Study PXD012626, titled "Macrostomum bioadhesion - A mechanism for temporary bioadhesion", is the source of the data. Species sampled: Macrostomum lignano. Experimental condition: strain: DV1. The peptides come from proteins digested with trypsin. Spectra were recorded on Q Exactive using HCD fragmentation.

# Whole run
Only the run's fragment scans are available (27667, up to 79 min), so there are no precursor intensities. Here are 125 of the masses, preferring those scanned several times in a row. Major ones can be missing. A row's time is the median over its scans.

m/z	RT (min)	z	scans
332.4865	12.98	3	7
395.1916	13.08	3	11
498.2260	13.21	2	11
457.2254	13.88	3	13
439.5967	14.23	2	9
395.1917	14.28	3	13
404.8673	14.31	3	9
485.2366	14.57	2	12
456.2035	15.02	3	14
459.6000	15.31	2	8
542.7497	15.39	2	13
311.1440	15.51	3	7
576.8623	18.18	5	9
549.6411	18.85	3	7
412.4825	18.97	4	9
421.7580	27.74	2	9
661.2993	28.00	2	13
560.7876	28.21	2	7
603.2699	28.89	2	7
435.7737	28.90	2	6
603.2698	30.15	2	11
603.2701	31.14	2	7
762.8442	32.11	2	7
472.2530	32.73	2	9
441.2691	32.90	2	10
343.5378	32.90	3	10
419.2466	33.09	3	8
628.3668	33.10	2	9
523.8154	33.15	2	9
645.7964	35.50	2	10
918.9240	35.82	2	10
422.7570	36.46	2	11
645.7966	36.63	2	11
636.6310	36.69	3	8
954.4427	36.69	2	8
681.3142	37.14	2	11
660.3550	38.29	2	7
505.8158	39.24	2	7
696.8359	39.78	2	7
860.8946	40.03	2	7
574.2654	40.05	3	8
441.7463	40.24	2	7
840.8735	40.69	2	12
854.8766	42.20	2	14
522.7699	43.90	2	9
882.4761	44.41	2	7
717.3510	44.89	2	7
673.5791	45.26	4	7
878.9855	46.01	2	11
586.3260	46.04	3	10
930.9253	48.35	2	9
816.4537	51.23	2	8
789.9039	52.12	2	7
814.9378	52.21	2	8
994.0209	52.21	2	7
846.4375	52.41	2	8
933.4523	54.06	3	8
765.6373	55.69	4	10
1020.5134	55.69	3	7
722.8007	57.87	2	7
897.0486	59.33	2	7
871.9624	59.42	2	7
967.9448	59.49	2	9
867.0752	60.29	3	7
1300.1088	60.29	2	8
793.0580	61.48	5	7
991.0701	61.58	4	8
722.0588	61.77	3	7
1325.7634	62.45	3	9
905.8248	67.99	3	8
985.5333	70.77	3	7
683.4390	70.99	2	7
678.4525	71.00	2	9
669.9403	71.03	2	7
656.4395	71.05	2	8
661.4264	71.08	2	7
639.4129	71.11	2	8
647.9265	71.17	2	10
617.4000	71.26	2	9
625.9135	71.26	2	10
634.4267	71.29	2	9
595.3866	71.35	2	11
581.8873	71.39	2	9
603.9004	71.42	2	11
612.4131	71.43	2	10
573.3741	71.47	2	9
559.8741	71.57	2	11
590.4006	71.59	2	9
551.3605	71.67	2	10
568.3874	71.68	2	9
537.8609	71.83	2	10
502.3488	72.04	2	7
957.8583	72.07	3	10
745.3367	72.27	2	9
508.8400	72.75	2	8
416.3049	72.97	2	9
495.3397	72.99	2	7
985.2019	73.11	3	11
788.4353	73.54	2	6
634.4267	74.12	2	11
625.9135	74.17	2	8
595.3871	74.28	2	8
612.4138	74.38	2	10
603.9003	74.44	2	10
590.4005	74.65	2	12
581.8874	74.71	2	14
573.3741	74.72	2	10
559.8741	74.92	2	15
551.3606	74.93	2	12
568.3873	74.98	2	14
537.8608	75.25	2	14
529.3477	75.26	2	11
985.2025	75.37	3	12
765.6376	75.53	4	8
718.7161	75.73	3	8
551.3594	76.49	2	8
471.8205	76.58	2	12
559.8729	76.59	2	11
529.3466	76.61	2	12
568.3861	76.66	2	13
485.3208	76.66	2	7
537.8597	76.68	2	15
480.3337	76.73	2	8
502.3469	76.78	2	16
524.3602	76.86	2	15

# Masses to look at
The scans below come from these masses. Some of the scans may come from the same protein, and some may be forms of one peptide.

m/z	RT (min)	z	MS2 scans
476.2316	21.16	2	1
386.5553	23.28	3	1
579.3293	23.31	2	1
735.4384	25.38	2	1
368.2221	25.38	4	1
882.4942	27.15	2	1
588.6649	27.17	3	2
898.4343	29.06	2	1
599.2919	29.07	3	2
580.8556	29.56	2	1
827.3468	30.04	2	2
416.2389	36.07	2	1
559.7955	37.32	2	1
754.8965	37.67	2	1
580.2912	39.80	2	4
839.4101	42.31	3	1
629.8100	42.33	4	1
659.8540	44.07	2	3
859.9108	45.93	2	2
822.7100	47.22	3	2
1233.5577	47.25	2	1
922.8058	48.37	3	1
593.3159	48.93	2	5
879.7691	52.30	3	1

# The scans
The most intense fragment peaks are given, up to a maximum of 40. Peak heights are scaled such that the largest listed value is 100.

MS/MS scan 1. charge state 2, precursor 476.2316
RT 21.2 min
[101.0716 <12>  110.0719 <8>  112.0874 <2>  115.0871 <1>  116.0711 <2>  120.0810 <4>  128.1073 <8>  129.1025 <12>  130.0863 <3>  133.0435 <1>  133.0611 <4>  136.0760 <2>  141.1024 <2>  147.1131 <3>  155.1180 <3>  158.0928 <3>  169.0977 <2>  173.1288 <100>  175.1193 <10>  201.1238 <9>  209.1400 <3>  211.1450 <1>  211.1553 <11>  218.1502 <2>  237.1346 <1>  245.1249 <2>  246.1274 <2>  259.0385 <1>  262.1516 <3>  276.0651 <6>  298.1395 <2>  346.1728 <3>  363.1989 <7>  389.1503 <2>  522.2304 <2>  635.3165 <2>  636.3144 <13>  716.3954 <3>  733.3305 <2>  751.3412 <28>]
Peak assignments: {"175.1193": "y_1 +R", "262.1516": "y_2 +S", "363.1989": "y_3 +T", "636.3144": "y_5 +C[+57.0215]L", "751.3412": "y_6 +D", "201.1238": "b_2 +TV", "158.0928": "y_1-17", "245.1249": "y_2-17", "346.1728": "y_3-17", "733.3305": "y_6-18", "298.1395": "b_3-18", "173.1288": "a_2", "276.0651": "internal-DC[+57.0215]", "389.1503": "internal-DC[+57.0215]L", "112.0874": "immonium R-17", "133.0435": "immonium C(cam)"}
Putative peptide: TVDC[+57.0215]LTSR [99%]
Source protein: Translation elongation factor EF1B beta/delta subunit guanine nucleotide exchange domain-containing protein (BOX15_Mlig005313g2, A0A267GLP4)

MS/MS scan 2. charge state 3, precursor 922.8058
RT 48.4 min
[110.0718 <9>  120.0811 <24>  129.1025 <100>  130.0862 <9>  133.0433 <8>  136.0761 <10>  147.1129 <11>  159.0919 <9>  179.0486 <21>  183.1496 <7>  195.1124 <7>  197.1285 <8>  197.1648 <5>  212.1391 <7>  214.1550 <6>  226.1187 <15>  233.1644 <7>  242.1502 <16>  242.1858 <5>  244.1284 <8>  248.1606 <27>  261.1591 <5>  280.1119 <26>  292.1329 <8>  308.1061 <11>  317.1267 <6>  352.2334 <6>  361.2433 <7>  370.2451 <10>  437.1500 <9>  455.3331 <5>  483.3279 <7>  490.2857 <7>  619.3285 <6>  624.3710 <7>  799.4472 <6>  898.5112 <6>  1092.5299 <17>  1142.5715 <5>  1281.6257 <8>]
Peak assignments: {"147.1129": "y_1 +K", "248.1606": "y_2 +T", "361.2433": "y_3 +I", "490.2857": "y_4 +E", "619.3285": "y_5 +E", "1281.6257": "y_11", "242.1858": "b_2 +KL", "370.2451": "b_3 +Q", "483.3279": "b_4 +I", "799.4472": "b_7 +GC[+57.0215]V", "898.5112": "b_8 +V", "1142.5715": "b_10 +ED", "129.1025": "y_1-18", "130.0862": "y_1-17", "352.2334": "b_3-18", "233.1644": "b_4-18(2+)", "455.3331": "a_4", "317.1267": "internal-GC[+57.0215]V", "120.0811": "immonium F", "133.0433": "immonium C(cam)"}
Putative peptide: KLQIGC[+57.0215]VVEDDKVGTDFLEEEITK via the M+1 peak [99%]
Source protein: Translation elongation factor EF1B beta/delta subunit guanine nucleotide exchange domain-containing protein (BOX15_Mlig005313g2, A0A267GLP4)

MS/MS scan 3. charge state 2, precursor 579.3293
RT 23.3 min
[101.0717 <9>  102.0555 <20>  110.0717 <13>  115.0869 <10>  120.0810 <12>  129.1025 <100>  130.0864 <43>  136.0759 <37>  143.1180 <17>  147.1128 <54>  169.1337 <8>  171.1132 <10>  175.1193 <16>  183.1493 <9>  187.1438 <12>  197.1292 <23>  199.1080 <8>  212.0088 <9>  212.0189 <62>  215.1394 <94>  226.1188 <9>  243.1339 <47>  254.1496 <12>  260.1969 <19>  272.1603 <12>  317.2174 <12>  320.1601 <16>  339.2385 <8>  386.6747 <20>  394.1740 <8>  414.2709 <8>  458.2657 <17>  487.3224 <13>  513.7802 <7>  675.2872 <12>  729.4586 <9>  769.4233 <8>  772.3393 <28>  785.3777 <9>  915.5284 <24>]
Peak assignments: {"147.1128": "y_1 +K", "260.1969": "y_2 +L", "487.3224": "y_4 +NL", "729.4586": "y_6 +NK", "915.5284": "y_8 +AD", "458.2657": "y_8(2+)", "243.1339": "b_2 +LE", "785.3777": "b_7", "129.1025": "y_1-18", "130.0864": "y_1-17", "513.7802": "y_9-18(2+)", "215.1394": "a_2", "102.0555": "immonium E"}
Putative peptide: LEADNKNLLK [99%]
Source protein: Translation elongation factor EF1B beta/delta subunit guanine nucleotide exchange domain-containing protein (BOX15_Mlig005313g2, A0A267GLP4)

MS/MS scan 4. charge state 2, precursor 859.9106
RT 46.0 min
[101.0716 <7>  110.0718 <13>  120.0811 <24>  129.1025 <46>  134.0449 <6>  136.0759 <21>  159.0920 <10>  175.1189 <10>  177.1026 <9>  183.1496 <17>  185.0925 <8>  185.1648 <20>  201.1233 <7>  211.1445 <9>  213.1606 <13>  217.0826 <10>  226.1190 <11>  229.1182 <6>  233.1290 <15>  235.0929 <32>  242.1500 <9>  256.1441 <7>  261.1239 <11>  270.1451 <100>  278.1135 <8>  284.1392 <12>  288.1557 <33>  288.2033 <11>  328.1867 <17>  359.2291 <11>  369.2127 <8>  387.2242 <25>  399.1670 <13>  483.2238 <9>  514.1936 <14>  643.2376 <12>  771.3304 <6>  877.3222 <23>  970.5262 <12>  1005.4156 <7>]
Peak assignments: {"134.0449": "y_1 +D", "235.0929": "y_2 +T", "877.3222": "y_7", "1005.4156": "y_8 +K", "288.1557": "b_3 +SSI", "387.2242": "b_4 +V", "217.0826": "y_2-18", "270.1451": "b_3-18", "369.2127": "b_4-18", "359.2291": "a_4", "328.1867": "internal-VLD", "399.1670": "internal-PWD", "514.1936": "internal-PWDD", "643.2376": "internal-PWDDE", "159.0920": "immonium W"}
Putative peptide: SSIVLDVKPWDDETD [90%]
Source protein: Translation elongation factor EF1B beta/delta subunit guanine nucleotide exchange domain-containing protein (BOX15_Mlig005313g2, A0A267GLP4)

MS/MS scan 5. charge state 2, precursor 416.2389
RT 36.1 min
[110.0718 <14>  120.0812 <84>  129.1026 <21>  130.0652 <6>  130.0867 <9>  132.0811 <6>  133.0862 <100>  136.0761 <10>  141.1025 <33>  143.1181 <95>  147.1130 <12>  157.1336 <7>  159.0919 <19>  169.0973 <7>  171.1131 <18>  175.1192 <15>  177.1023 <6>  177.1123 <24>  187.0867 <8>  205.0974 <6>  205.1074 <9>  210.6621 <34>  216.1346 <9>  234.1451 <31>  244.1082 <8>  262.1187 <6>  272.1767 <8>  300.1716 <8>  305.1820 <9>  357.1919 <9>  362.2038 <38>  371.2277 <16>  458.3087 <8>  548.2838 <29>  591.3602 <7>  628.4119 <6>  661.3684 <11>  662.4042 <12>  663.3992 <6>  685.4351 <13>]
Peak assignments: {"147.1130": "y_1 +K", "234.1451": "y_2 +S", "305.1820": "y_3 +A", "362.2038": "y_4 +G", "548.2838": "y_5 +W", "661.3684": "y_6 +L", "171.1131": "b_2 +GL", "129.1026": "y_1-18", "130.0867": "y_1-17", "216.1346": "y_2-18", "143.1181": "a_2", "357.1919": "internal-LWG", "159.0919": "immonium W"}
Putative peptide: GLLWGASK [99%]
Source protein: Translation elongation factor EF1B beta/delta subunit guanine nucleotide exchange domain-containing protein (BOX15_Mlig005313g2, A0A267GLP4)

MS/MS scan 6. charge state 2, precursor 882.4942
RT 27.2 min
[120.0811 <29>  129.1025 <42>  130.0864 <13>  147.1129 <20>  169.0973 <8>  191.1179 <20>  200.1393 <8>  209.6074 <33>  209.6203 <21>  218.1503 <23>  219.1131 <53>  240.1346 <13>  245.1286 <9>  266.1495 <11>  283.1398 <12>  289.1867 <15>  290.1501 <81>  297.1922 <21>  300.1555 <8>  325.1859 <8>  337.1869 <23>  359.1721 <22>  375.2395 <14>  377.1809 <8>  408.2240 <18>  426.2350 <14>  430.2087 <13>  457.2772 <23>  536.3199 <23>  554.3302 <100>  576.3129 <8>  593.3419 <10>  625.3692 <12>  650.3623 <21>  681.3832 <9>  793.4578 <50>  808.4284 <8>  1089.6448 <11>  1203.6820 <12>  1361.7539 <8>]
Peak assignments: {"147.1129": "y_1 +K", "218.1503": "y_2 +A", "289.1867": "y_3 +A", "457.2772": "y_5 +PA", "554.3302": "y_6 +P", "625.3692": "y_7 +A", "793.4578": "y_9 +PA", "1089.6448": "y_12 +PAK", "1203.6820": "y_14 +GG", "1361.7539": "y_16 +SA", "681.3832": "y_16(2+)", "219.1131": "b_2 +FA", "290.1501": "b_3 +A", "129.1025": "y_1-18", "130.0864": "y_1-17", "200.1393": "y_2-18", "191.1179": "a_2", "169.0973": "internal-PA", "240.1346": "internal-PAA", "266.1495": "internal-APP", "283.1398": "internal-AGGP", "297.1922": "internal-PAK", "337.1869": "internal-PAAP", "408.2240": "internal-PPAAA", "536.3199": "internal-PAKPAA", "120.0811": "immonium F"}
Putative peptide: FAALSAGGPAKPAAPPAAAK [99%]
Source protein: Translation elongation factor EF1B beta/delta subunit guanine nucleotide exchange domain-containing protein (BOX15_Mlig005313g2, A0A267GLP4)

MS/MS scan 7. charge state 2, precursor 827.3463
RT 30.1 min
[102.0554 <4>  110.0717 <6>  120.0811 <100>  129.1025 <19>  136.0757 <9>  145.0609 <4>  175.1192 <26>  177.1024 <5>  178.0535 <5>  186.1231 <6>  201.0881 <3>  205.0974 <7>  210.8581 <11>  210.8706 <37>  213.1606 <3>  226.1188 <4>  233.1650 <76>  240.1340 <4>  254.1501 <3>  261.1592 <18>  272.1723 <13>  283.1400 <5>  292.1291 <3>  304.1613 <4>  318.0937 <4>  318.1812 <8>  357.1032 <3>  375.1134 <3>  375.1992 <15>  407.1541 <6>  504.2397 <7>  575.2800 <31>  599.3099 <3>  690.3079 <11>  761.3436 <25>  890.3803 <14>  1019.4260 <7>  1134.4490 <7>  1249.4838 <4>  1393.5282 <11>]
Peak assignments: {"175.1192": "y_1 +R", "304.1613": "y_2 +E", "375.1992": "y_3 +A", "504.2397": "y_4 +E", "575.2800": "y_5 +A", "690.3079": "y_6 +D", "761.3436": "y_7 +A", "890.3803": "y_8 +E", "1019.4260": "y_9 +E", "1134.4490": "y_10 +D", "1249.4838": "y_11 +D", "1393.5282": "y_13 +GS", "261.1592": "b_2 +LF", "318.1812": "b_3 +G", "233.1650": "a_2", "145.0609": "internal-GS", "177.1024": "internal-FG-28", "201.0881": "internal-EA", "205.0974": "internal-FG", "292.1291": "internal-FGS", "318.0937": "internal-SDD", "375.1134": "internal-GSDD", "407.1541": "internal-FGSD", "102.0554": "immonium E", "120.0811": "immonium F"}
Putative peptide: LFGSDDEEADAEAER [99%]
Source protein: Translation elongation factor EF1B beta/delta subunit guanine nucleotide exchange domain-containing protein (BOX15_Mlig005313g2, A0A267GLP4)

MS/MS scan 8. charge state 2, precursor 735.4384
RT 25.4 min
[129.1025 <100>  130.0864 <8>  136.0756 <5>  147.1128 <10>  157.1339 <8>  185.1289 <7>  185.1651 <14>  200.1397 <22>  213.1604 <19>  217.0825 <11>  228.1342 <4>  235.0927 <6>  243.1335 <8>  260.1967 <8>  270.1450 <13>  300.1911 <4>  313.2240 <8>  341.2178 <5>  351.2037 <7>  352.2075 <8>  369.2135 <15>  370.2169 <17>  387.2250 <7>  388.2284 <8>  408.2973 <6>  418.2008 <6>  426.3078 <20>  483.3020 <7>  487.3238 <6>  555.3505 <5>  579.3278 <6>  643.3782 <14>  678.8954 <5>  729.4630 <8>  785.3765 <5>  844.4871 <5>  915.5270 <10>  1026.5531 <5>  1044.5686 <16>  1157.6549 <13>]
Relative to scan 3, the neutral mass is about 312.22 Da heavier. Shared peaks include that scan's y_1, y_2, y_4, y_6 and y_8. Shifted by that mass: that scan's b_2 to 555.3505 (b_5 here).
Peak assignments: {"147.1128": "y_1 +K", "260.1967": "y_2 +L", "487.3238": "y_4 +NL", "729.4630": "y_6 +NK", "844.4871": "y_7 +D", "915.5270": "y_8 +A", "1044.5686": "y_9 +E", "1157.6549": "y_10 +L", "579.3278": "y_10(2+)", "643.3782": "y_11(2+) +K", "678.8954": "y_12(2+) +A", "185.1289": "b_2 +IA", "313.2240": "b_3 +K", "426.3078": "b_4 +L", "555.3505": "b_5 +E", "129.1025": "y_1-18", "130.0864": "y_1-17", "1026.5531": "y_9-18", "408.2973": "b_4-18", "157.1339": "a_2", "341.2178": "internal-NLL"}
Putative peptide: IAKLEADNKNLLK [99%]
Source protein: Translation elongation factor EF1B beta/delta subunit guanine nucleotide exchange domain-containing protein (BOX15_Mlig005313g2, A0A267GLP4)

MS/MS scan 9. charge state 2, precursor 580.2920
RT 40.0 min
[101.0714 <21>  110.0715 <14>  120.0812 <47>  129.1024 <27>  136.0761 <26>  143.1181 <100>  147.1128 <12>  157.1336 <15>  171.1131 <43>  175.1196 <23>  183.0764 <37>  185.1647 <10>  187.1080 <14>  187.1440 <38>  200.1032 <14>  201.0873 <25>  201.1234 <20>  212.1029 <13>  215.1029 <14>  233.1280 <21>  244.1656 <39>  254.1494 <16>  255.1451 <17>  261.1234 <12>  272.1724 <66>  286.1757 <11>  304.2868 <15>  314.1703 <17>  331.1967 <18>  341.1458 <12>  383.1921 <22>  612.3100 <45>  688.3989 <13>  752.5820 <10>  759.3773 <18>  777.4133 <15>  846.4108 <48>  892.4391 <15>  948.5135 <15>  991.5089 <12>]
Peak assignments: {"175.1196": "y_1 +R", "272.1724": "y_2 +P", "612.3100": "y_5 +PNE", "846.4108": "y_7 +SF", "201.0873": "b_2 +[+42.0106]-SA", "314.1703": "b_3 +I", "759.3773": "b_7", "255.1451": "y_2-17", "183.0764": "b_2-18", "383.1921": "b_4-18", "286.1757": "a_3", "341.1458": "internal-PNE", "120.0812": "immonium F"}
Putative peptide: [+42.0106]-SAISFPNEPR [99%]
Source protein: Translation elongation factor EF1B beta/delta subunit guanine nucleotide exchange domain-containing protein (BOX15_Mlig005313g2, A0A267GLP4)

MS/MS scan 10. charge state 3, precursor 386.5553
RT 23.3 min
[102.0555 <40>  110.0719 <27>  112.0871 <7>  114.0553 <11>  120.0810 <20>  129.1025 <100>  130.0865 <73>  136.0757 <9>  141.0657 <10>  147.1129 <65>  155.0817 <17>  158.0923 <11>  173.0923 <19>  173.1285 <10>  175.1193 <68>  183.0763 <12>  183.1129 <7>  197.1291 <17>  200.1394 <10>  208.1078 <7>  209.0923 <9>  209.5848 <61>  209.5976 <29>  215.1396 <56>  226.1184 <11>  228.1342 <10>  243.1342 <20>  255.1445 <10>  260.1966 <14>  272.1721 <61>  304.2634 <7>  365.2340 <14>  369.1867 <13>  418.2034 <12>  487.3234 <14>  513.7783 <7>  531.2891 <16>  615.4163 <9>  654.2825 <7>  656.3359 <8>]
Same neutral mass as scan 3, in a different charge state and at about the same time. Recurring here: that scan's b_2, y_1, y_2 and y_4.
Peak assignments: {"147.1129": "y_1 +K", "260.1966": "y_2 +L", "487.3234": "y_4 +NL", "615.4163": "y_5 +K", "365.2340": "y_6(2+) +N", "243.1342": "b_2 +LE", "129.1025": "y_1-18", "130.0865": "y_1-17", "513.7783": "y_9-18(2+)", "215.1396": "a_2", "102.0555": "immonium E"}
Putative peptide: LEADNKNLLK [99%]
Source protein: Translation elongation factor EF1B beta/delta subunit guanine nucleotide exchange domain-containing protein (BOX15_Mlig005313g2, A0A267GLP4)

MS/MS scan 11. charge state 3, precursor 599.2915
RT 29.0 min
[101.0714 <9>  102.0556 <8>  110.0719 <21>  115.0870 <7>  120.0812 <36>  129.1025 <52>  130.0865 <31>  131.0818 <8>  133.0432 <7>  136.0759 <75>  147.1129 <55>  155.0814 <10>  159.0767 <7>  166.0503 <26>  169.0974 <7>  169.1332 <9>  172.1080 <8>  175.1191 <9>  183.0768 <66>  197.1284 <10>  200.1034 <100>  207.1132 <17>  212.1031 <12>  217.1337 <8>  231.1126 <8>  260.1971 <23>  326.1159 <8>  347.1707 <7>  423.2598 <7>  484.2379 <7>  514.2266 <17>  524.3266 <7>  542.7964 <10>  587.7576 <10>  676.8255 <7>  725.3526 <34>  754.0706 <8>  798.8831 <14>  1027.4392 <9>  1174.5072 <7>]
Peak assignments: {"147.1129": "y_1 +K", "260.1971": "y_2 +I", "423.2598": "y_3 +Y", "676.8255": "y_11(2+)", "725.3526": "y_12(2+) +P", "798.8831": "y_13(2+) +F", "200.1034": "b_2 +AQ", "347.1707": "b_3 +F", "129.1025": "y_1-18", "130.0865": "y_1-17", "183.0768": "b_2-17", "172.1080": "a_2", "131.0818": "internal-AS-28", "159.0767": "internal-AS", "212.1031": "internal-PN", "101.0714": "immonium Q", "102.0556": "immonium E", "120.0812": "immonium F", "136.0759": "immonium Y"}
Putative peptide: AQFPNASRDEQEYIK [90%]
Source protein: Translation elongation factor EF1B beta/delta subunit guanine nucleotide exchange domain-containing protein (BOX15_Mlig005313g2, A0A267GLP4)

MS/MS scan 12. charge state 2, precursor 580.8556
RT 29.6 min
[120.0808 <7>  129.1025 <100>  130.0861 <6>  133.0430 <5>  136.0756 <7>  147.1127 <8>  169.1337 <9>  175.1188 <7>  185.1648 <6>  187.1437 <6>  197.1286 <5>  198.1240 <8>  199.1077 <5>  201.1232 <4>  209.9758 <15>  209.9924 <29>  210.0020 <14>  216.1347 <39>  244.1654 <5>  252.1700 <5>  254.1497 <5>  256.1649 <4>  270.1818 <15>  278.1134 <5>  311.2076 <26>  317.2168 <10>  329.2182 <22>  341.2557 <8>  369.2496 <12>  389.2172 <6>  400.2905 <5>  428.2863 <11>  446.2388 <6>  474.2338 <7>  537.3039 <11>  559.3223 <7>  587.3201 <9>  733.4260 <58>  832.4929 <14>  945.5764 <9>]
Peak assignments: {"147.1127": "y_1 +K", "317.2168": "y_3 +GI", "537.3039": "y_5 +GY", "733.4260": "y_7 +PV", "832.4929": "y_8 +V", "945.5764": "y_9 +L", "216.1347": "b_2 +SK", "329.2182": "b_3 +L", "428.2863": "b_4 +V", "129.1025": "y_1-18", "130.0861": "y_1-17", "198.1240": "b_2-18", "199.1077": "b_2-17", "311.2076": "b_3-18", "400.2905": "a_4", "169.1337": "internal-VP-28", "197.1286": "internal-VP", "254.1497": "internal-PVG", "278.1134": "internal-GYG", "341.2557": "internal-KLV", "474.2338": "internal-PVGYG", "587.3201": "internal-PVGYGI", "136.0756": "immonium Y"}
Putative peptide: SKLVPVGYGIK [99%]
Source protein: Translation elongation factor EF1B beta/delta subunit guanine nucleotide exchange domain-containing protein (BOX15_Mlig005313g2, A0A267GLP4)

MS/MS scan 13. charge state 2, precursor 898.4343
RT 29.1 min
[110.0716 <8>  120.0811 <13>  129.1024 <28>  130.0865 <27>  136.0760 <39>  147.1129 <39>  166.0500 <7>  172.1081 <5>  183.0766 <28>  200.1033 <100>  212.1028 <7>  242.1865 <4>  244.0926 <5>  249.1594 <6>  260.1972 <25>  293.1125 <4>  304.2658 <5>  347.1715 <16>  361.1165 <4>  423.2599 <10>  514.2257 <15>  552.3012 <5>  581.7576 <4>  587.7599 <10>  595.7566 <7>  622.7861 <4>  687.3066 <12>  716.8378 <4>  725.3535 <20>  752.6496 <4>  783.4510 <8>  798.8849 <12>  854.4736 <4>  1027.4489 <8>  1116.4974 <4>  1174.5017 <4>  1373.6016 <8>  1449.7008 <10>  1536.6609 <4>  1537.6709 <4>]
The same neutral mass as scan 11, at another charge and at about the same time. Shared peaks include that scan's b_2, b_3, y_1, y_2, y_3, y_12(2+) and y_13(2+).
Peak assignments: {"147.1129": "y_1 +K", "260.1972": "y_2 +I", "423.2599": "y_3 +Y", "552.3012": "y_4 +E", "1449.7008": "y_12", "725.3535": "y_12(2+)", "798.8849": "y_13(2+) +F", "200.1033": "b_2 +AQ", "347.1715": "b_3 +F", "1116.4974": "b_10", "622.7861": "b_11(2+) +Q", "1373.6016": "b_12 +E", "687.3066": "b_12(2+)", "1536.6609": "b_13 +Y", "129.1024": "y_1-18", "130.0865": "y_1-17", "242.1865": "y_2-18", "716.8378": "y_12-17(2+)", "183.0766": "b_2-17", "172.1081": "a_2", "212.1028": "internal-PN", "293.1125": "internal-EY", "120.0811": "immonium F", "136.0760": "immonium Y", "1537.6709": "b_13 M+1"}
Putative peptide: AQFPNASRDEQEYIK [99%]
Source protein: Translation elongation factor EF1B beta/delta subunit guanine nucleotide exchange domain-containing protein (BOX15_Mlig005313g2, A0A267GLP4)

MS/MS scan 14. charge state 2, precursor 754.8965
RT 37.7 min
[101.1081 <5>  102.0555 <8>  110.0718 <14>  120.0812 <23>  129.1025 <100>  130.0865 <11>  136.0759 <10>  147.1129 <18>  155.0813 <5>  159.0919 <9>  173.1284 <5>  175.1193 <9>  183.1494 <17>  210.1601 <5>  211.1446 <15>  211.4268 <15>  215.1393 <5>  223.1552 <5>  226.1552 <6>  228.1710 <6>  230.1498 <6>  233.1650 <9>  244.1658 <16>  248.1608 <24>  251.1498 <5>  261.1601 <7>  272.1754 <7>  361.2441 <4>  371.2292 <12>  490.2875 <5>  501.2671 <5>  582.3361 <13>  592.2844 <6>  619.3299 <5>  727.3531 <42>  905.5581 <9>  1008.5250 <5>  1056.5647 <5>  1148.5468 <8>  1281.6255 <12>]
Peak assignments: {"147.1129": "y_1 +K", "248.1608": "y_2 +T", "361.2441": "y_3 +I", "490.2875": "y_4 +E", "619.3299": "y_5 +E", "1008.5250": "y_8 +FLE", "1281.6255": "y_11 +GTD", "228.1710": "b_2 +KV", "501.2671": "b_5 +GTD", "1148.5468": "b_10", "129.1025": "y_1-18", "130.0865": "y_1-17", "230.1498": "y_2-18", "210.1601": "b_2-18", "211.1446": "b_2-17", "101.1081": "a_1", "102.0555": "immonium E", "120.0812": "immonium F"}
Putative peptide: KVGTDFLEEEITK [99%]
Source protein: Translation elongation factor EF1B beta/delta subunit guanine nucleotide exchange domain-containing protein (BOX15_Mlig005313g2, A0A267GLP4)

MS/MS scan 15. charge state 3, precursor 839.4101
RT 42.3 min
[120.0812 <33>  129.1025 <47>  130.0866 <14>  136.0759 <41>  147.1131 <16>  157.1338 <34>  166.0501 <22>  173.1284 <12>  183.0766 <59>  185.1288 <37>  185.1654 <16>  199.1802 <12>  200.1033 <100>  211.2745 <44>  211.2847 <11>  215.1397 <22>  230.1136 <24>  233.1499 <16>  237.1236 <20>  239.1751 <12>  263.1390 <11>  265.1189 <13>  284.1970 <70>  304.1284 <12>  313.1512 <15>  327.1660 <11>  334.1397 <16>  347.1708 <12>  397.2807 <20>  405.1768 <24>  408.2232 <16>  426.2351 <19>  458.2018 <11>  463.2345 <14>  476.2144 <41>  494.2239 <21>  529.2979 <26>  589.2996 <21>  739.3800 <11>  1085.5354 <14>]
Relative to scan 13, the neutral mass is about 720.35 Da heavier. Shared peaks include that scan's b_2, b_3 and y_1. Shifted by that mass, divided by the ion's charge: scan 13's y_12(2+) to 1085.5354 (y_18(2+) here).
Peak assignments: {"147.1131": "y_1 +K", "463.2345": "y_4 +C[+57.0215]GV", "739.3800": "y_6 +YL", "1085.5354": "y_18(2+)", "200.1033": "b_2 +AQ", "347.1708": "b_3 +F", "129.1025": "y_1-18", "130.0866": "y_1-17", "183.0766": "b_2-17", "120.0812": "immonium F", "136.0759": "immonium Y"}
Putative peptide: AQFPNASRDEQEYIKYLC[+57.0215]GVK [90%]
Source protein: Translation elongation factor EF1B beta/delta subunit guanine nucleotide exchange domain-containing protein (BOX15_Mlig005313g2, A0A267GLP4)

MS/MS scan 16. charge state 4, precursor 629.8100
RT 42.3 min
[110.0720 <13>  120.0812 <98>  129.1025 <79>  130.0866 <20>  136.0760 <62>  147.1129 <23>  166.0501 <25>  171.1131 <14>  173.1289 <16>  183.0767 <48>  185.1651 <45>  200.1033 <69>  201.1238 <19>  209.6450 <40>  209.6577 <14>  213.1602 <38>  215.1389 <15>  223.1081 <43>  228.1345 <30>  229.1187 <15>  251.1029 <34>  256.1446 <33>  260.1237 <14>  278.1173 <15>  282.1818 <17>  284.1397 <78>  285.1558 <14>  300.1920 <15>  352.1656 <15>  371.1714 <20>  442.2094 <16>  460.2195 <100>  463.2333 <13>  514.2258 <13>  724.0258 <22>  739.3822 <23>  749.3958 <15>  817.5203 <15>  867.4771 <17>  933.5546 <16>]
The same neutral mass as scan 15, in a different charge state and at about the same time. Shared peaks include that scan's b_2, y_1, y_4 and y_6.
Peak assignments: {"147.1129": "y_1 +K", "463.2333": "y_4 +C[+57.0215]GV", "739.3822": "y_6 +YL", "867.4771": "y_7 +K", "724.0258": "y_18(3+)", "200.1033": "b_2 +AQ", "129.1025": "y_1-18", "130.0866": "y_1-17", "183.0767": "b_2-17", "120.0812": "immonium F", "136.0760": "immonium Y"}
Putative peptide: AQFPNASRDEQEYIKYLC[+57.0215]GVK [90%]
Source protein: Translation elongation factor EF1B beta/delta subunit guanine nucleotide exchange domain-containing protein (BOX15_Mlig005313g2, A0A267GLP4)

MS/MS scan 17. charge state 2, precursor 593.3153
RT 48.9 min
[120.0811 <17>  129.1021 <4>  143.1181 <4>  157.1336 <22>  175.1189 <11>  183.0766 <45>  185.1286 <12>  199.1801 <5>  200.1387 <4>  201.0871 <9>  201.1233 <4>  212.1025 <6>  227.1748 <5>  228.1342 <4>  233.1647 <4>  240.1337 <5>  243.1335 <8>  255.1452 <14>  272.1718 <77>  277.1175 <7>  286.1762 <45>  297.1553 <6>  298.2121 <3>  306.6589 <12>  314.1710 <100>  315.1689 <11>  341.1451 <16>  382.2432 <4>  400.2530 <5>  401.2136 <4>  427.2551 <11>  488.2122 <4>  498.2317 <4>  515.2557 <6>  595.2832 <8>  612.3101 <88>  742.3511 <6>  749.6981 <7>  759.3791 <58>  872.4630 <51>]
Peak assignments: {"175.1189": "y_1 +R", "272.1718": "y_2 +P", "401.2136": "y_3 +E", "515.2557": "y_4 +N", "612.3101": "y_5 +P", "306.6589": "y_5(2+)", "759.3791": "y_6 +F", "872.4630": "y_7 +L", "201.0871": "b_2 +[+42.0106]-SA", "314.1710": "b_3 +I", "427.2551": "b_4 +L", "255.1452": "y_2-17", "498.2317": "y_4-17", "595.2832": "y_5-17", "742.3511": "y_6-17", "183.0766": "b_2-18", "286.1762": "a_3", "157.1336": "internal-AI-28", "185.1286": "internal-AI", "199.1801": "internal-IL-28", "212.1025": "internal-PN", "227.1748": "internal-IL", "298.2121": "internal-AIL", "341.1451": "internal-PNE", "488.2122": "internal-FPNE", "120.0811": "immonium F"}
Putative peptide: [+42.0106]-SAILFPNEPR [99%]
Source protein: a variant or close relative of Translation elongation factor EF1B beta/delta subunit guanine nucleotide exchange domain-containing protein (BOX15_Mlig005313g2, A0A267GLP4)

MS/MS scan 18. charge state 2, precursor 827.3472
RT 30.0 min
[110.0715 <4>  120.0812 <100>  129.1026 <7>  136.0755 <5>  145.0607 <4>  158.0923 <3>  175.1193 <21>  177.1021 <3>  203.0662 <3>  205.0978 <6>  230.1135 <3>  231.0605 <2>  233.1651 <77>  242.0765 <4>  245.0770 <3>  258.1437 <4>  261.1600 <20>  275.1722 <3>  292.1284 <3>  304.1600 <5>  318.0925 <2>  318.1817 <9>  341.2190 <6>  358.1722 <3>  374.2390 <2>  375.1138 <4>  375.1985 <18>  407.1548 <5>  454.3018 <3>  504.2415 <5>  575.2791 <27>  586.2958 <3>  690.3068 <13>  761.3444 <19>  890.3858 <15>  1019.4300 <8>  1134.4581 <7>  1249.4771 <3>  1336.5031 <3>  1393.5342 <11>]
Same precursor as scan 7 and at about the same time. Shared peaks include that scan's y_5, y_6, y_7, y_8, y_9, y_10, y_11 and y_13.
Peak assignments: {"175.1193": "y_1 +R", "304.1600": "y_2 +E", "375.1985": "y_3 +A", "504.2415": "y_4 +E", "575.2791": "y_5 +A", "690.3068": "y_6 +D", "761.3444": "y_7 +A", "890.3858": "y_8 +E", "1019.4300": "y_9 +E", "1134.4581": "y_10 +D", "1249.4771": "y_11 +D", "1336.5031": "y_12 +S", "1393.5342": "y_13 +G", "261.1600": "b_2 +LF", "318.1817": "b_3 +G", "158.0923": "y_1-17", "358.1722": "y_3-17", "233.1651": "a_2", "145.0607": "internal-GS", "177.1021": "internal-FG-28", "203.0662": "internal-SD", "205.0978": "internal-FG", "231.0605": "internal-DD", "245.0770": "internal-DE", "292.1284": "internal-FGS", "318.0925": "internal-SDD", "375.1138": "internal-GSDD", "407.1548": "internal-FGSD", "120.0812": "immonium F"}
Putative peptide: LFGSDDEEADAEAER [99%]
Source protein: Translation elongation factor EF1B beta/delta subunit guanine nucleotide exchange domain-containing protein (BOX15_Mlig005313g2, A0A267GLP4)

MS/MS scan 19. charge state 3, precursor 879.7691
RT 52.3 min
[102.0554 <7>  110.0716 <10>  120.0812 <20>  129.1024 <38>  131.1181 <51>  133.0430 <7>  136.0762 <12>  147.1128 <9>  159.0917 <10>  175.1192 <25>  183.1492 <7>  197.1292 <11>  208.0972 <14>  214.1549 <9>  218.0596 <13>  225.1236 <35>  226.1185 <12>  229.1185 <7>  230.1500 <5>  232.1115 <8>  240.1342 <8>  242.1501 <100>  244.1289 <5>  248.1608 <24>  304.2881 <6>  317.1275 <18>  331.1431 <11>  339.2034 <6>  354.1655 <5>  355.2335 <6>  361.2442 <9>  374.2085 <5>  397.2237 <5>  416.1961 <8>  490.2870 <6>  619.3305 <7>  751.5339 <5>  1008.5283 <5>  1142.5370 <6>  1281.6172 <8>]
Relative to scan 14, the neutral mass is about 1128.51 Da heavier. Shared peaks include scan 14's y_1, y_2, y_3, y_4, y_5, y_8 and y_11.
Peak assignments: {"147.1128": "y_1 +K", "248.1608": "y_2 +T", "361.2442": "y_3 +I", "490.2870": "y_4 +E", "619.3305": "y_5 +E", "1008.5283": "y_8 +FLE", "1281.6172": "y_11 +GTD", "242.1501": "b_2 +LQ", "355.2335": "b_3 +I", "129.1024": "y_1-18", "230.1500": "y_2-18", "225.1236": "b_2-17", "214.1549": "a_2", "218.0596": "internal-GC[+57.0215]", "229.1185": "internal-VE", "244.1289": "internal-DK", "317.1275": "internal-GC[+57.0215]V", "331.1431": "internal-IGC[+57.0215]", "416.1961": "internal-GC[+57.0215]VV", "102.0554": "immonium E", "120.0812": "immonium F", "133.0430": "immonium C(cam)"}
Putative peptide: LQIGC[+57.0215]VVEDDKVGTDFLEEEITK [90%]
Source protein: Translation elongation factor EF1B beta/delta subunit guanine nucleotide exchange domain-containing protein (BOX15_Mlig005313g2, A0A267GLP4)

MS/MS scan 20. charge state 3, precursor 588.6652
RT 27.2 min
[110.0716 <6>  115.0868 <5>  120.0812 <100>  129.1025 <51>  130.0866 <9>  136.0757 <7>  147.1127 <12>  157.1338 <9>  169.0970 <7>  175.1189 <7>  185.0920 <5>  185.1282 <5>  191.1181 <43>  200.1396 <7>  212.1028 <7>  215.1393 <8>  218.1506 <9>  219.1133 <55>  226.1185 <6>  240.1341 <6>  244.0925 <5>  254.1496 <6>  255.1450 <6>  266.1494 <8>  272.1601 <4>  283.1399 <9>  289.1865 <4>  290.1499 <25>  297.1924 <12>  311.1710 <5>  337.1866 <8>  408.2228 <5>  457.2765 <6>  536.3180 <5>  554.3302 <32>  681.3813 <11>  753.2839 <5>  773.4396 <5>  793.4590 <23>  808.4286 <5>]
Same neutral mass as scan 6, at another charge and at about the same time. The peaks in common include scan 6's b_3, y_1, y_2, y_3, y_5, y_6, y_9 and y_16(2+).
Peak assignments: {"147.1127": "y_1 +K", "218.1506": "y_2 +A", "289.1865": "y_3 +A", "457.2765": "y_5 +PA", "554.3302": "y_6 +P", "793.4590": "y_9 +PAA", "681.3813": "y_16(2+)", "773.4396": "y_18(2+) +AL", "219.1133": "b_2 +FA", "290.1499": "b_3 +A", "129.1025": "y_1-18", "130.0866": "y_1-17", "200.1396": "y_2-18", "272.1601": "y_3-17", "191.1181": "a_2", "157.1338": "internal-AL-28", "169.0970": "internal-PA", "185.1282": "internal-AL", "212.1028": "internal-GGP", "226.1185": "internal-GPA", "240.1341": "internal-PAA", "266.1494": "internal-APP", "283.1399": "internal-AGGP", "297.1924": "internal-PAK", "311.1710": "internal-PAAA", "337.1866": "internal-PAAP", "408.2228": "internal-PPAAA", "536.3180": "internal-PAKPAA", "120.0812": "immonium F"}
Putative peptide: FAALSAGGPAKPAAPPAAAK [90%]
Source protein: Translation elongation factor EF1B beta/delta subunit guanine nucleotide exchange domain-containing protein (BOX15_Mlig005313g2, A0A267GLP4)

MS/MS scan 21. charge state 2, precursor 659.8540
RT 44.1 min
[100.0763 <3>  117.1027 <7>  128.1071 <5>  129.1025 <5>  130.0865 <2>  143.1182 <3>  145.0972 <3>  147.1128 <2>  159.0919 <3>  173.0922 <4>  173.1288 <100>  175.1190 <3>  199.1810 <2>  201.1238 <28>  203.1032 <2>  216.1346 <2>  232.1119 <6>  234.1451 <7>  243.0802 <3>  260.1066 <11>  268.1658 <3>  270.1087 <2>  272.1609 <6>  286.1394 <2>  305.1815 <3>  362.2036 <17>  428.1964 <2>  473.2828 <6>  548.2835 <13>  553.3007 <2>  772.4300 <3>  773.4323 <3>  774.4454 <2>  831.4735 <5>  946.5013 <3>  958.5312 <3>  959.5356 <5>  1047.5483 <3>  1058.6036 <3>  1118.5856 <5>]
Relative to scan 5, the neutral mass is about 487.23 Da heavier. Recurring here: scan 5's y_1, y_2, y_3, y_4 and y_5.
Peak assignments: {"147.1128": "y_1 +K", "234.1451": "y_2 +S", "305.1815": "y_3 +A", "362.2036": "y_4 +G", "548.2835": "y_5 +W", "774.4454": "y_7 +LL", "831.4735": "y_8 +G", "946.5013": "y_9 +D", "1047.5483": "y_10 +T", "1118.5856": "y_11 +A", "201.1238": "b_2 +SI", "272.1609": "b_3 +A", "129.1025": "y_1-18", "130.0865": "y_1-17", "216.1346": "y_2-18", "173.1288": "a_2", "145.0972": "internal-AT-28", "173.0922": "internal-AT", "286.1394": "internal-DGL", "159.0919": "immonium W"}
Putative peptide: SIATDGLLWGASK [99%]
Source protein: Translation elongation factor EF1B beta/delta subunit guanine nucleotide exchange domain-containing protein (BOX15_Mlig005313g2, A0A267GLP4)

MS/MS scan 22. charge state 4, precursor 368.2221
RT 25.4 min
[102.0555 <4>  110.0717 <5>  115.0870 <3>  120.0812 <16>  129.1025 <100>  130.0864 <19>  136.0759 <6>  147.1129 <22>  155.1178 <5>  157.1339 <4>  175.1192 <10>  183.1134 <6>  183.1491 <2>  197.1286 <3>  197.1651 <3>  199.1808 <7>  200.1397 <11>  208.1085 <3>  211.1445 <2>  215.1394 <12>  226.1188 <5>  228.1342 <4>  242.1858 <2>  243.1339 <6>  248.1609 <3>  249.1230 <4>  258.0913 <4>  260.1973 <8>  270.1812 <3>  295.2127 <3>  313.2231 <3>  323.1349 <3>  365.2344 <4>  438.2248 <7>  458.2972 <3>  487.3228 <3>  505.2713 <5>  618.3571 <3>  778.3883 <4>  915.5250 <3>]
The same neutral mass as scan 8, in a different charge state and at about the same time. Recurring here: scan 8's b_3, y_1, y_2, y_4 and y_8.
Peak assignments: {"147.1129": "y_1 +K", "260.1973": "y_2 +L", "487.3228": "y_4 +NL", "365.2344": "y_6(2+) +NK", "915.5250": "y_8 +AD", "313.2231": "b_3 +IAK", "129.1025": "y_1-18", "130.0864": "y_1-17", "242.1858": "y_2-18", "295.2127": "b_3-18", "157.1339": "a_2", "102.0555": "immonium E"}
Putative peptide: IAKLEADNKNLLK [99%]
Source protein: Translation elongation factor EF1B beta/delta subunit guanine nucleotide exchange domain-containing protein (BOX15_Mlig005313g2, A0A267GLP4)

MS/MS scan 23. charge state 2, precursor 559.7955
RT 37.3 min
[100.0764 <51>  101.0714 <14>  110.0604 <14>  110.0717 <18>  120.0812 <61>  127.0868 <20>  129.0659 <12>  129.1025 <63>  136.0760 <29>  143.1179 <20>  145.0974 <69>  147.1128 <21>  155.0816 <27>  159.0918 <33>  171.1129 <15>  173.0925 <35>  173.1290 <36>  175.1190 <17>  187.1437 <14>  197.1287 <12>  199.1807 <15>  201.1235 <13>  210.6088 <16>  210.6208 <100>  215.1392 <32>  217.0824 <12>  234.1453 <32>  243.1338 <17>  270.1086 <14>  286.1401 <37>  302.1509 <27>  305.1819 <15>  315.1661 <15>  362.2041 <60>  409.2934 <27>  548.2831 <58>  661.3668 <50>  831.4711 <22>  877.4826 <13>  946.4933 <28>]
Against scan 21, the neutral mass is about 200.12 Da lighter. Shared peaks include that scan's y_1, y_2, y_3, y_4, y_5, y_8 and y_9.
Peak assignments: {"147.1128": "y_1 +K", "234.1453": "y_2 +S", "305.1819": "y_3 +A", "362.2041": "y_4 +G", "548.2831": "y_5 +W", "661.3668": "y_6 +L", "831.4711": "y_8 +GL", "946.4933": "y_9 +D", "173.0925": "b_2 +AT", "129.1025": "y_1-18", "155.0816": "b_2-18", "270.1086": "b_3-18", "145.0974": "a_2", "286.1401": "internal-DGL", "159.0918": "immonium W"}
Putative peptide: ATDGLLWGASK [99%]
Source protein: Translation elongation factor EF1B beta/delta subunit guanine nucleotide exchange domain-containing protein (BOX15_Mlig005313g2, A0A267GLP4)

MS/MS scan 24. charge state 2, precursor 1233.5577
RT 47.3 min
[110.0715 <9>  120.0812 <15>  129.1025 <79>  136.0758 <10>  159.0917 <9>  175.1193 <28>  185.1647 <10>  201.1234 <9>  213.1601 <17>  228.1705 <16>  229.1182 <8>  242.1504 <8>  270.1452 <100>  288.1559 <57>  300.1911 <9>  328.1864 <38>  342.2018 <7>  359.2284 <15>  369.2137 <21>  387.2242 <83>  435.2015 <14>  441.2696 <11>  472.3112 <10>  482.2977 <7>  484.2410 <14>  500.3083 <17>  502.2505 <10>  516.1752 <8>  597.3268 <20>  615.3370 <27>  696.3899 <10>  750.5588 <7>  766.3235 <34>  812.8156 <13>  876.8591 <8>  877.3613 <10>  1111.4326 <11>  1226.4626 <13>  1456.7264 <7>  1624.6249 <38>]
Compared with scan 4, this peptide measures about 747.29 Da heavier. Shared peaks include that scan's b_3 and b_4. Shifted by that mass: that scan's y_7 to 1624.6249 (y_13 here).
Peak assignments: {"175.1193": "y_1 +R", "435.2015": "y_3 +ME", "766.3235": "y_6 +MAE", "1111.4326": "y_9 +ETD", "1226.4626": "y_10 +D", "1624.6249": "y_13 +PWD", "812.8156": "y_13(2+)", "876.8591": "y_14(2+) +K", "288.1559": "b_3 +SSI", "387.2242": "b_4 +V", "500.3083": "b_5 +L", "615.3370": "b_6 +D", "270.1452": "b_3-18", "369.2137": "b_4-18", "482.2977": "b_5-18", "597.3268": "b_6-18", "696.3899": "b_7-18", "359.2284": "a_4", "472.3112": "a_5", "185.1647": "internal-IV-28", "201.1234": "internal-SI", "213.1601": "internal-IV", "228.1705": "internal-VK", "229.1182": "internal-LD", "300.1911": "internal-SIV", "328.1864": "internal-VLD", "441.2696": "internal-IVLD", "159.0917": "immonium W", "877.3613": "y_14(2+) M+1"}
Putative peptide: SSIVLDVKPWDDETDMAEMER [99%]
Source protein: Translation elongation factor EF1B beta/delta subunit guanine nucleotide exchange domain-containing protein (BOX15_Mlig005313g2, A0A267GLP4)

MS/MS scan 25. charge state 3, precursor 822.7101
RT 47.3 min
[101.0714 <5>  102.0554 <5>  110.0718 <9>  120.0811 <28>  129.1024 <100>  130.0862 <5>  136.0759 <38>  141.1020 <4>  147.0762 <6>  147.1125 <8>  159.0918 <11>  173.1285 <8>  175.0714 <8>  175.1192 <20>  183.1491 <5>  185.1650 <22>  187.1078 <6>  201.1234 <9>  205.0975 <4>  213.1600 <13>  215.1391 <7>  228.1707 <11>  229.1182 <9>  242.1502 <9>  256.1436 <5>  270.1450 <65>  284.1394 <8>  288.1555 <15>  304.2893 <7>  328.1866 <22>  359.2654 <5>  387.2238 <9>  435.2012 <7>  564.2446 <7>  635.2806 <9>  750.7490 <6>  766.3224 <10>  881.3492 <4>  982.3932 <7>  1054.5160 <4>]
Same neutral mass as scan 24, in a different charge state and at about the same time. Recurring here: scan 24's b_3, b_4, y_1, y_3 and y_6.
Peak assignments: {"175.1192": "y_1 +R", "435.2012": "y_3 +ME", "564.2446": "y_4 +E", "635.2806": "y_5 +A", "766.3224": "y_6 +M", "881.3492": "y_7 +D", "982.3932": "y_8 +T", "175.0714": "b_2 +SS", "288.1555": "b_3 +I", "387.2238": "b_4 +V", "270.1450": "b_3-18", "147.0762": "a_2", "328.1866": "internal-VLD", "102.0554": "immonium E", "159.0918": "immonium W"}
Putative peptide: SSIVLDVKPWDDETDMAEMER [99%]
Source protein: Translation elongation factor EF1B beta/delta subunit guanine nucleotide exchange domain-containing protein (BOX15_Mlig005313g2, A0A267GLP4)

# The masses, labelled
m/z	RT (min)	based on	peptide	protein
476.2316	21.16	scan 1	TVDC[+57.0215]LTSR	Translation elongation factor EF1B beta/delta subunit guanine nucleotide exchange domain-containing protein (A0A267GLP4)
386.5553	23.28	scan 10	LEADNKNLLK	Translation elongation factor EF1B beta/delta subunit guanine nucleotide exchange domain-containing protein (A0A267GLP4)
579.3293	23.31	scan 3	LEADNKNLLK	Translation elongation factor EF1B beta/delta subunit guanine nucleotide exchange domain-containing protein (A0A267GLP4)
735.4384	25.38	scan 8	IAKLEADNKNLLK	Translation elongation factor EF1B beta/delta subunit guanine nucleotide exchange domain-containing protein (A0A267GLP4)
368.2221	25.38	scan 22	IAKLEADNKNLLK	Translation elongation factor EF1B beta/delta subunit guanine nucleotide exchange domain-containing protein (A0A267GLP4)
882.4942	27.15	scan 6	FAALSAGGPAKPAAPPAAAK	Translation elongation factor EF1B beta/delta subunit guanine nucleotide exchange domain-containing protein (A0A267GLP4)
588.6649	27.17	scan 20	FAALSAGGPAKPAAPPAAAK	Translation elongation factor EF1B beta/delta subunit guanine nucleotide exchange domain-containing protein (A0A267GLP4)
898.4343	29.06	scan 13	AQFPNASRDEQEYIK	Translation elongation factor EF1B beta/delta subunit guanine nucleotide exchange domain-containing protein (A0A267GLP4)
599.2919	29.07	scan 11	AQFPNASRDEQEYIK	Translation elongation factor EF1B beta/delta subunit guanine nucleotide exchange domain-containing protein (A0A267GLP4)
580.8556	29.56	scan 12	SKLVPVGYGIK	Translation elongation factor EF1B beta/delta subunit guanine nucleotide exchange domain-containing protein (A0A267GLP4)
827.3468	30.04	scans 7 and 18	LFGSDDEEADAEAER	Translation elongation factor EF1B beta/delta subunit guanine nucleotide exchange domain-containing protein (A0A267GLP4)
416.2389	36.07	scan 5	GLLWGASK	Translation elongation factor EF1B beta/delta subunit guanine nucleotide exchange domain-containing protein (A0A267GLP4)
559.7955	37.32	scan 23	ATDGLLWGASK	Translation elongation factor EF1B beta/delta subunit guanine nucleotide exchange domain-containing protein (A0A267GLP4)
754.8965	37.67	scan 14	KVGTDFLEEEITK	Translation elongation factor EF1B beta/delta subunit guanine nucleotide exchange domain-containing protein (A0A267GLP4)
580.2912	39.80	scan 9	[+42.0106]-SAISFPNEPR	Translation elongation factor EF1B beta/delta subunit guanine nucleotide exchange domain-containing protein (A0A267GLP4)
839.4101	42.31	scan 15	AQFPNASRDEQEYIKYLC[+57.0215]GVK	Translation elongation factor EF1B beta/delta subunit guanine nucleotide exchange domain-containing protein (A0A267GLP4)
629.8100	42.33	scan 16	AQFPNASRDEQEYIKYLC[+57.0215]GVK	Translation elongation factor EF1B beta/delta subunit guanine nucleotide exchange domain-containing protein (A0A267GLP4)
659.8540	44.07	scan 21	SIATDGLLWGASK	Translation elongation factor EF1B beta/delta subunit guanine nucleotide exchange domain-containing protein (A0A267GLP4)
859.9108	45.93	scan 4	SSIVLDVKPWDDETD	Translation elongation factor EF1B beta/delta subunit guanine nucleotide exchange domain-containing protein (A0A267GLP4)
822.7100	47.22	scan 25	SSIVLDVKPWDDETDMAEMER	Translation elongation factor EF1B beta/delta subunit guanine nucleotide exchange domain-containing protein (A0A267GLP4)
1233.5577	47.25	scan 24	SSIVLDVKPWDDETDMAEMER	Translation elongation factor EF1B beta/delta subunit guanine nucleotide exchange domain-containing protein (A0A267GLP4)
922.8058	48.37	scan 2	KLQIGC[+57.0215]VVEDDKVGTDFLEEEITK via the M+1 peak	Translation elongation factor EF1B beta/delta subunit guanine nucleotide exchange domain-containing protein (A0A267GLP4)
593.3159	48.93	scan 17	[+42.0106]-SAILFPNEPR	a variant or close relative of Translation elongation factor EF1B beta/delta subunit guanine nucleotide exchange domain-containing protein (A0A267GLP4)
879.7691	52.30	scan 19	LQIGC[+57.0215]VVEDDKVGTDFLEEEITK	Translation elongation factor EF1B beta/delta subunit guanine nucleotide exchange domain-containing protein (A0A267GLP4)

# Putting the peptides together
- Scans 1, 2, 3, 4, 5, 6, 7, 8, 9, 10, 11, 12, 13, 14, 15, 16, 17, 18, 19, 20, 21, 22, 23, 24 and 25: 18 peptides of Translation elongation factor EF1B beta/delta subunit guanine nucleotide exchange domain-containing protein (BOX15_Mlig005313g2, A0A267GLP4) or of its close relatives.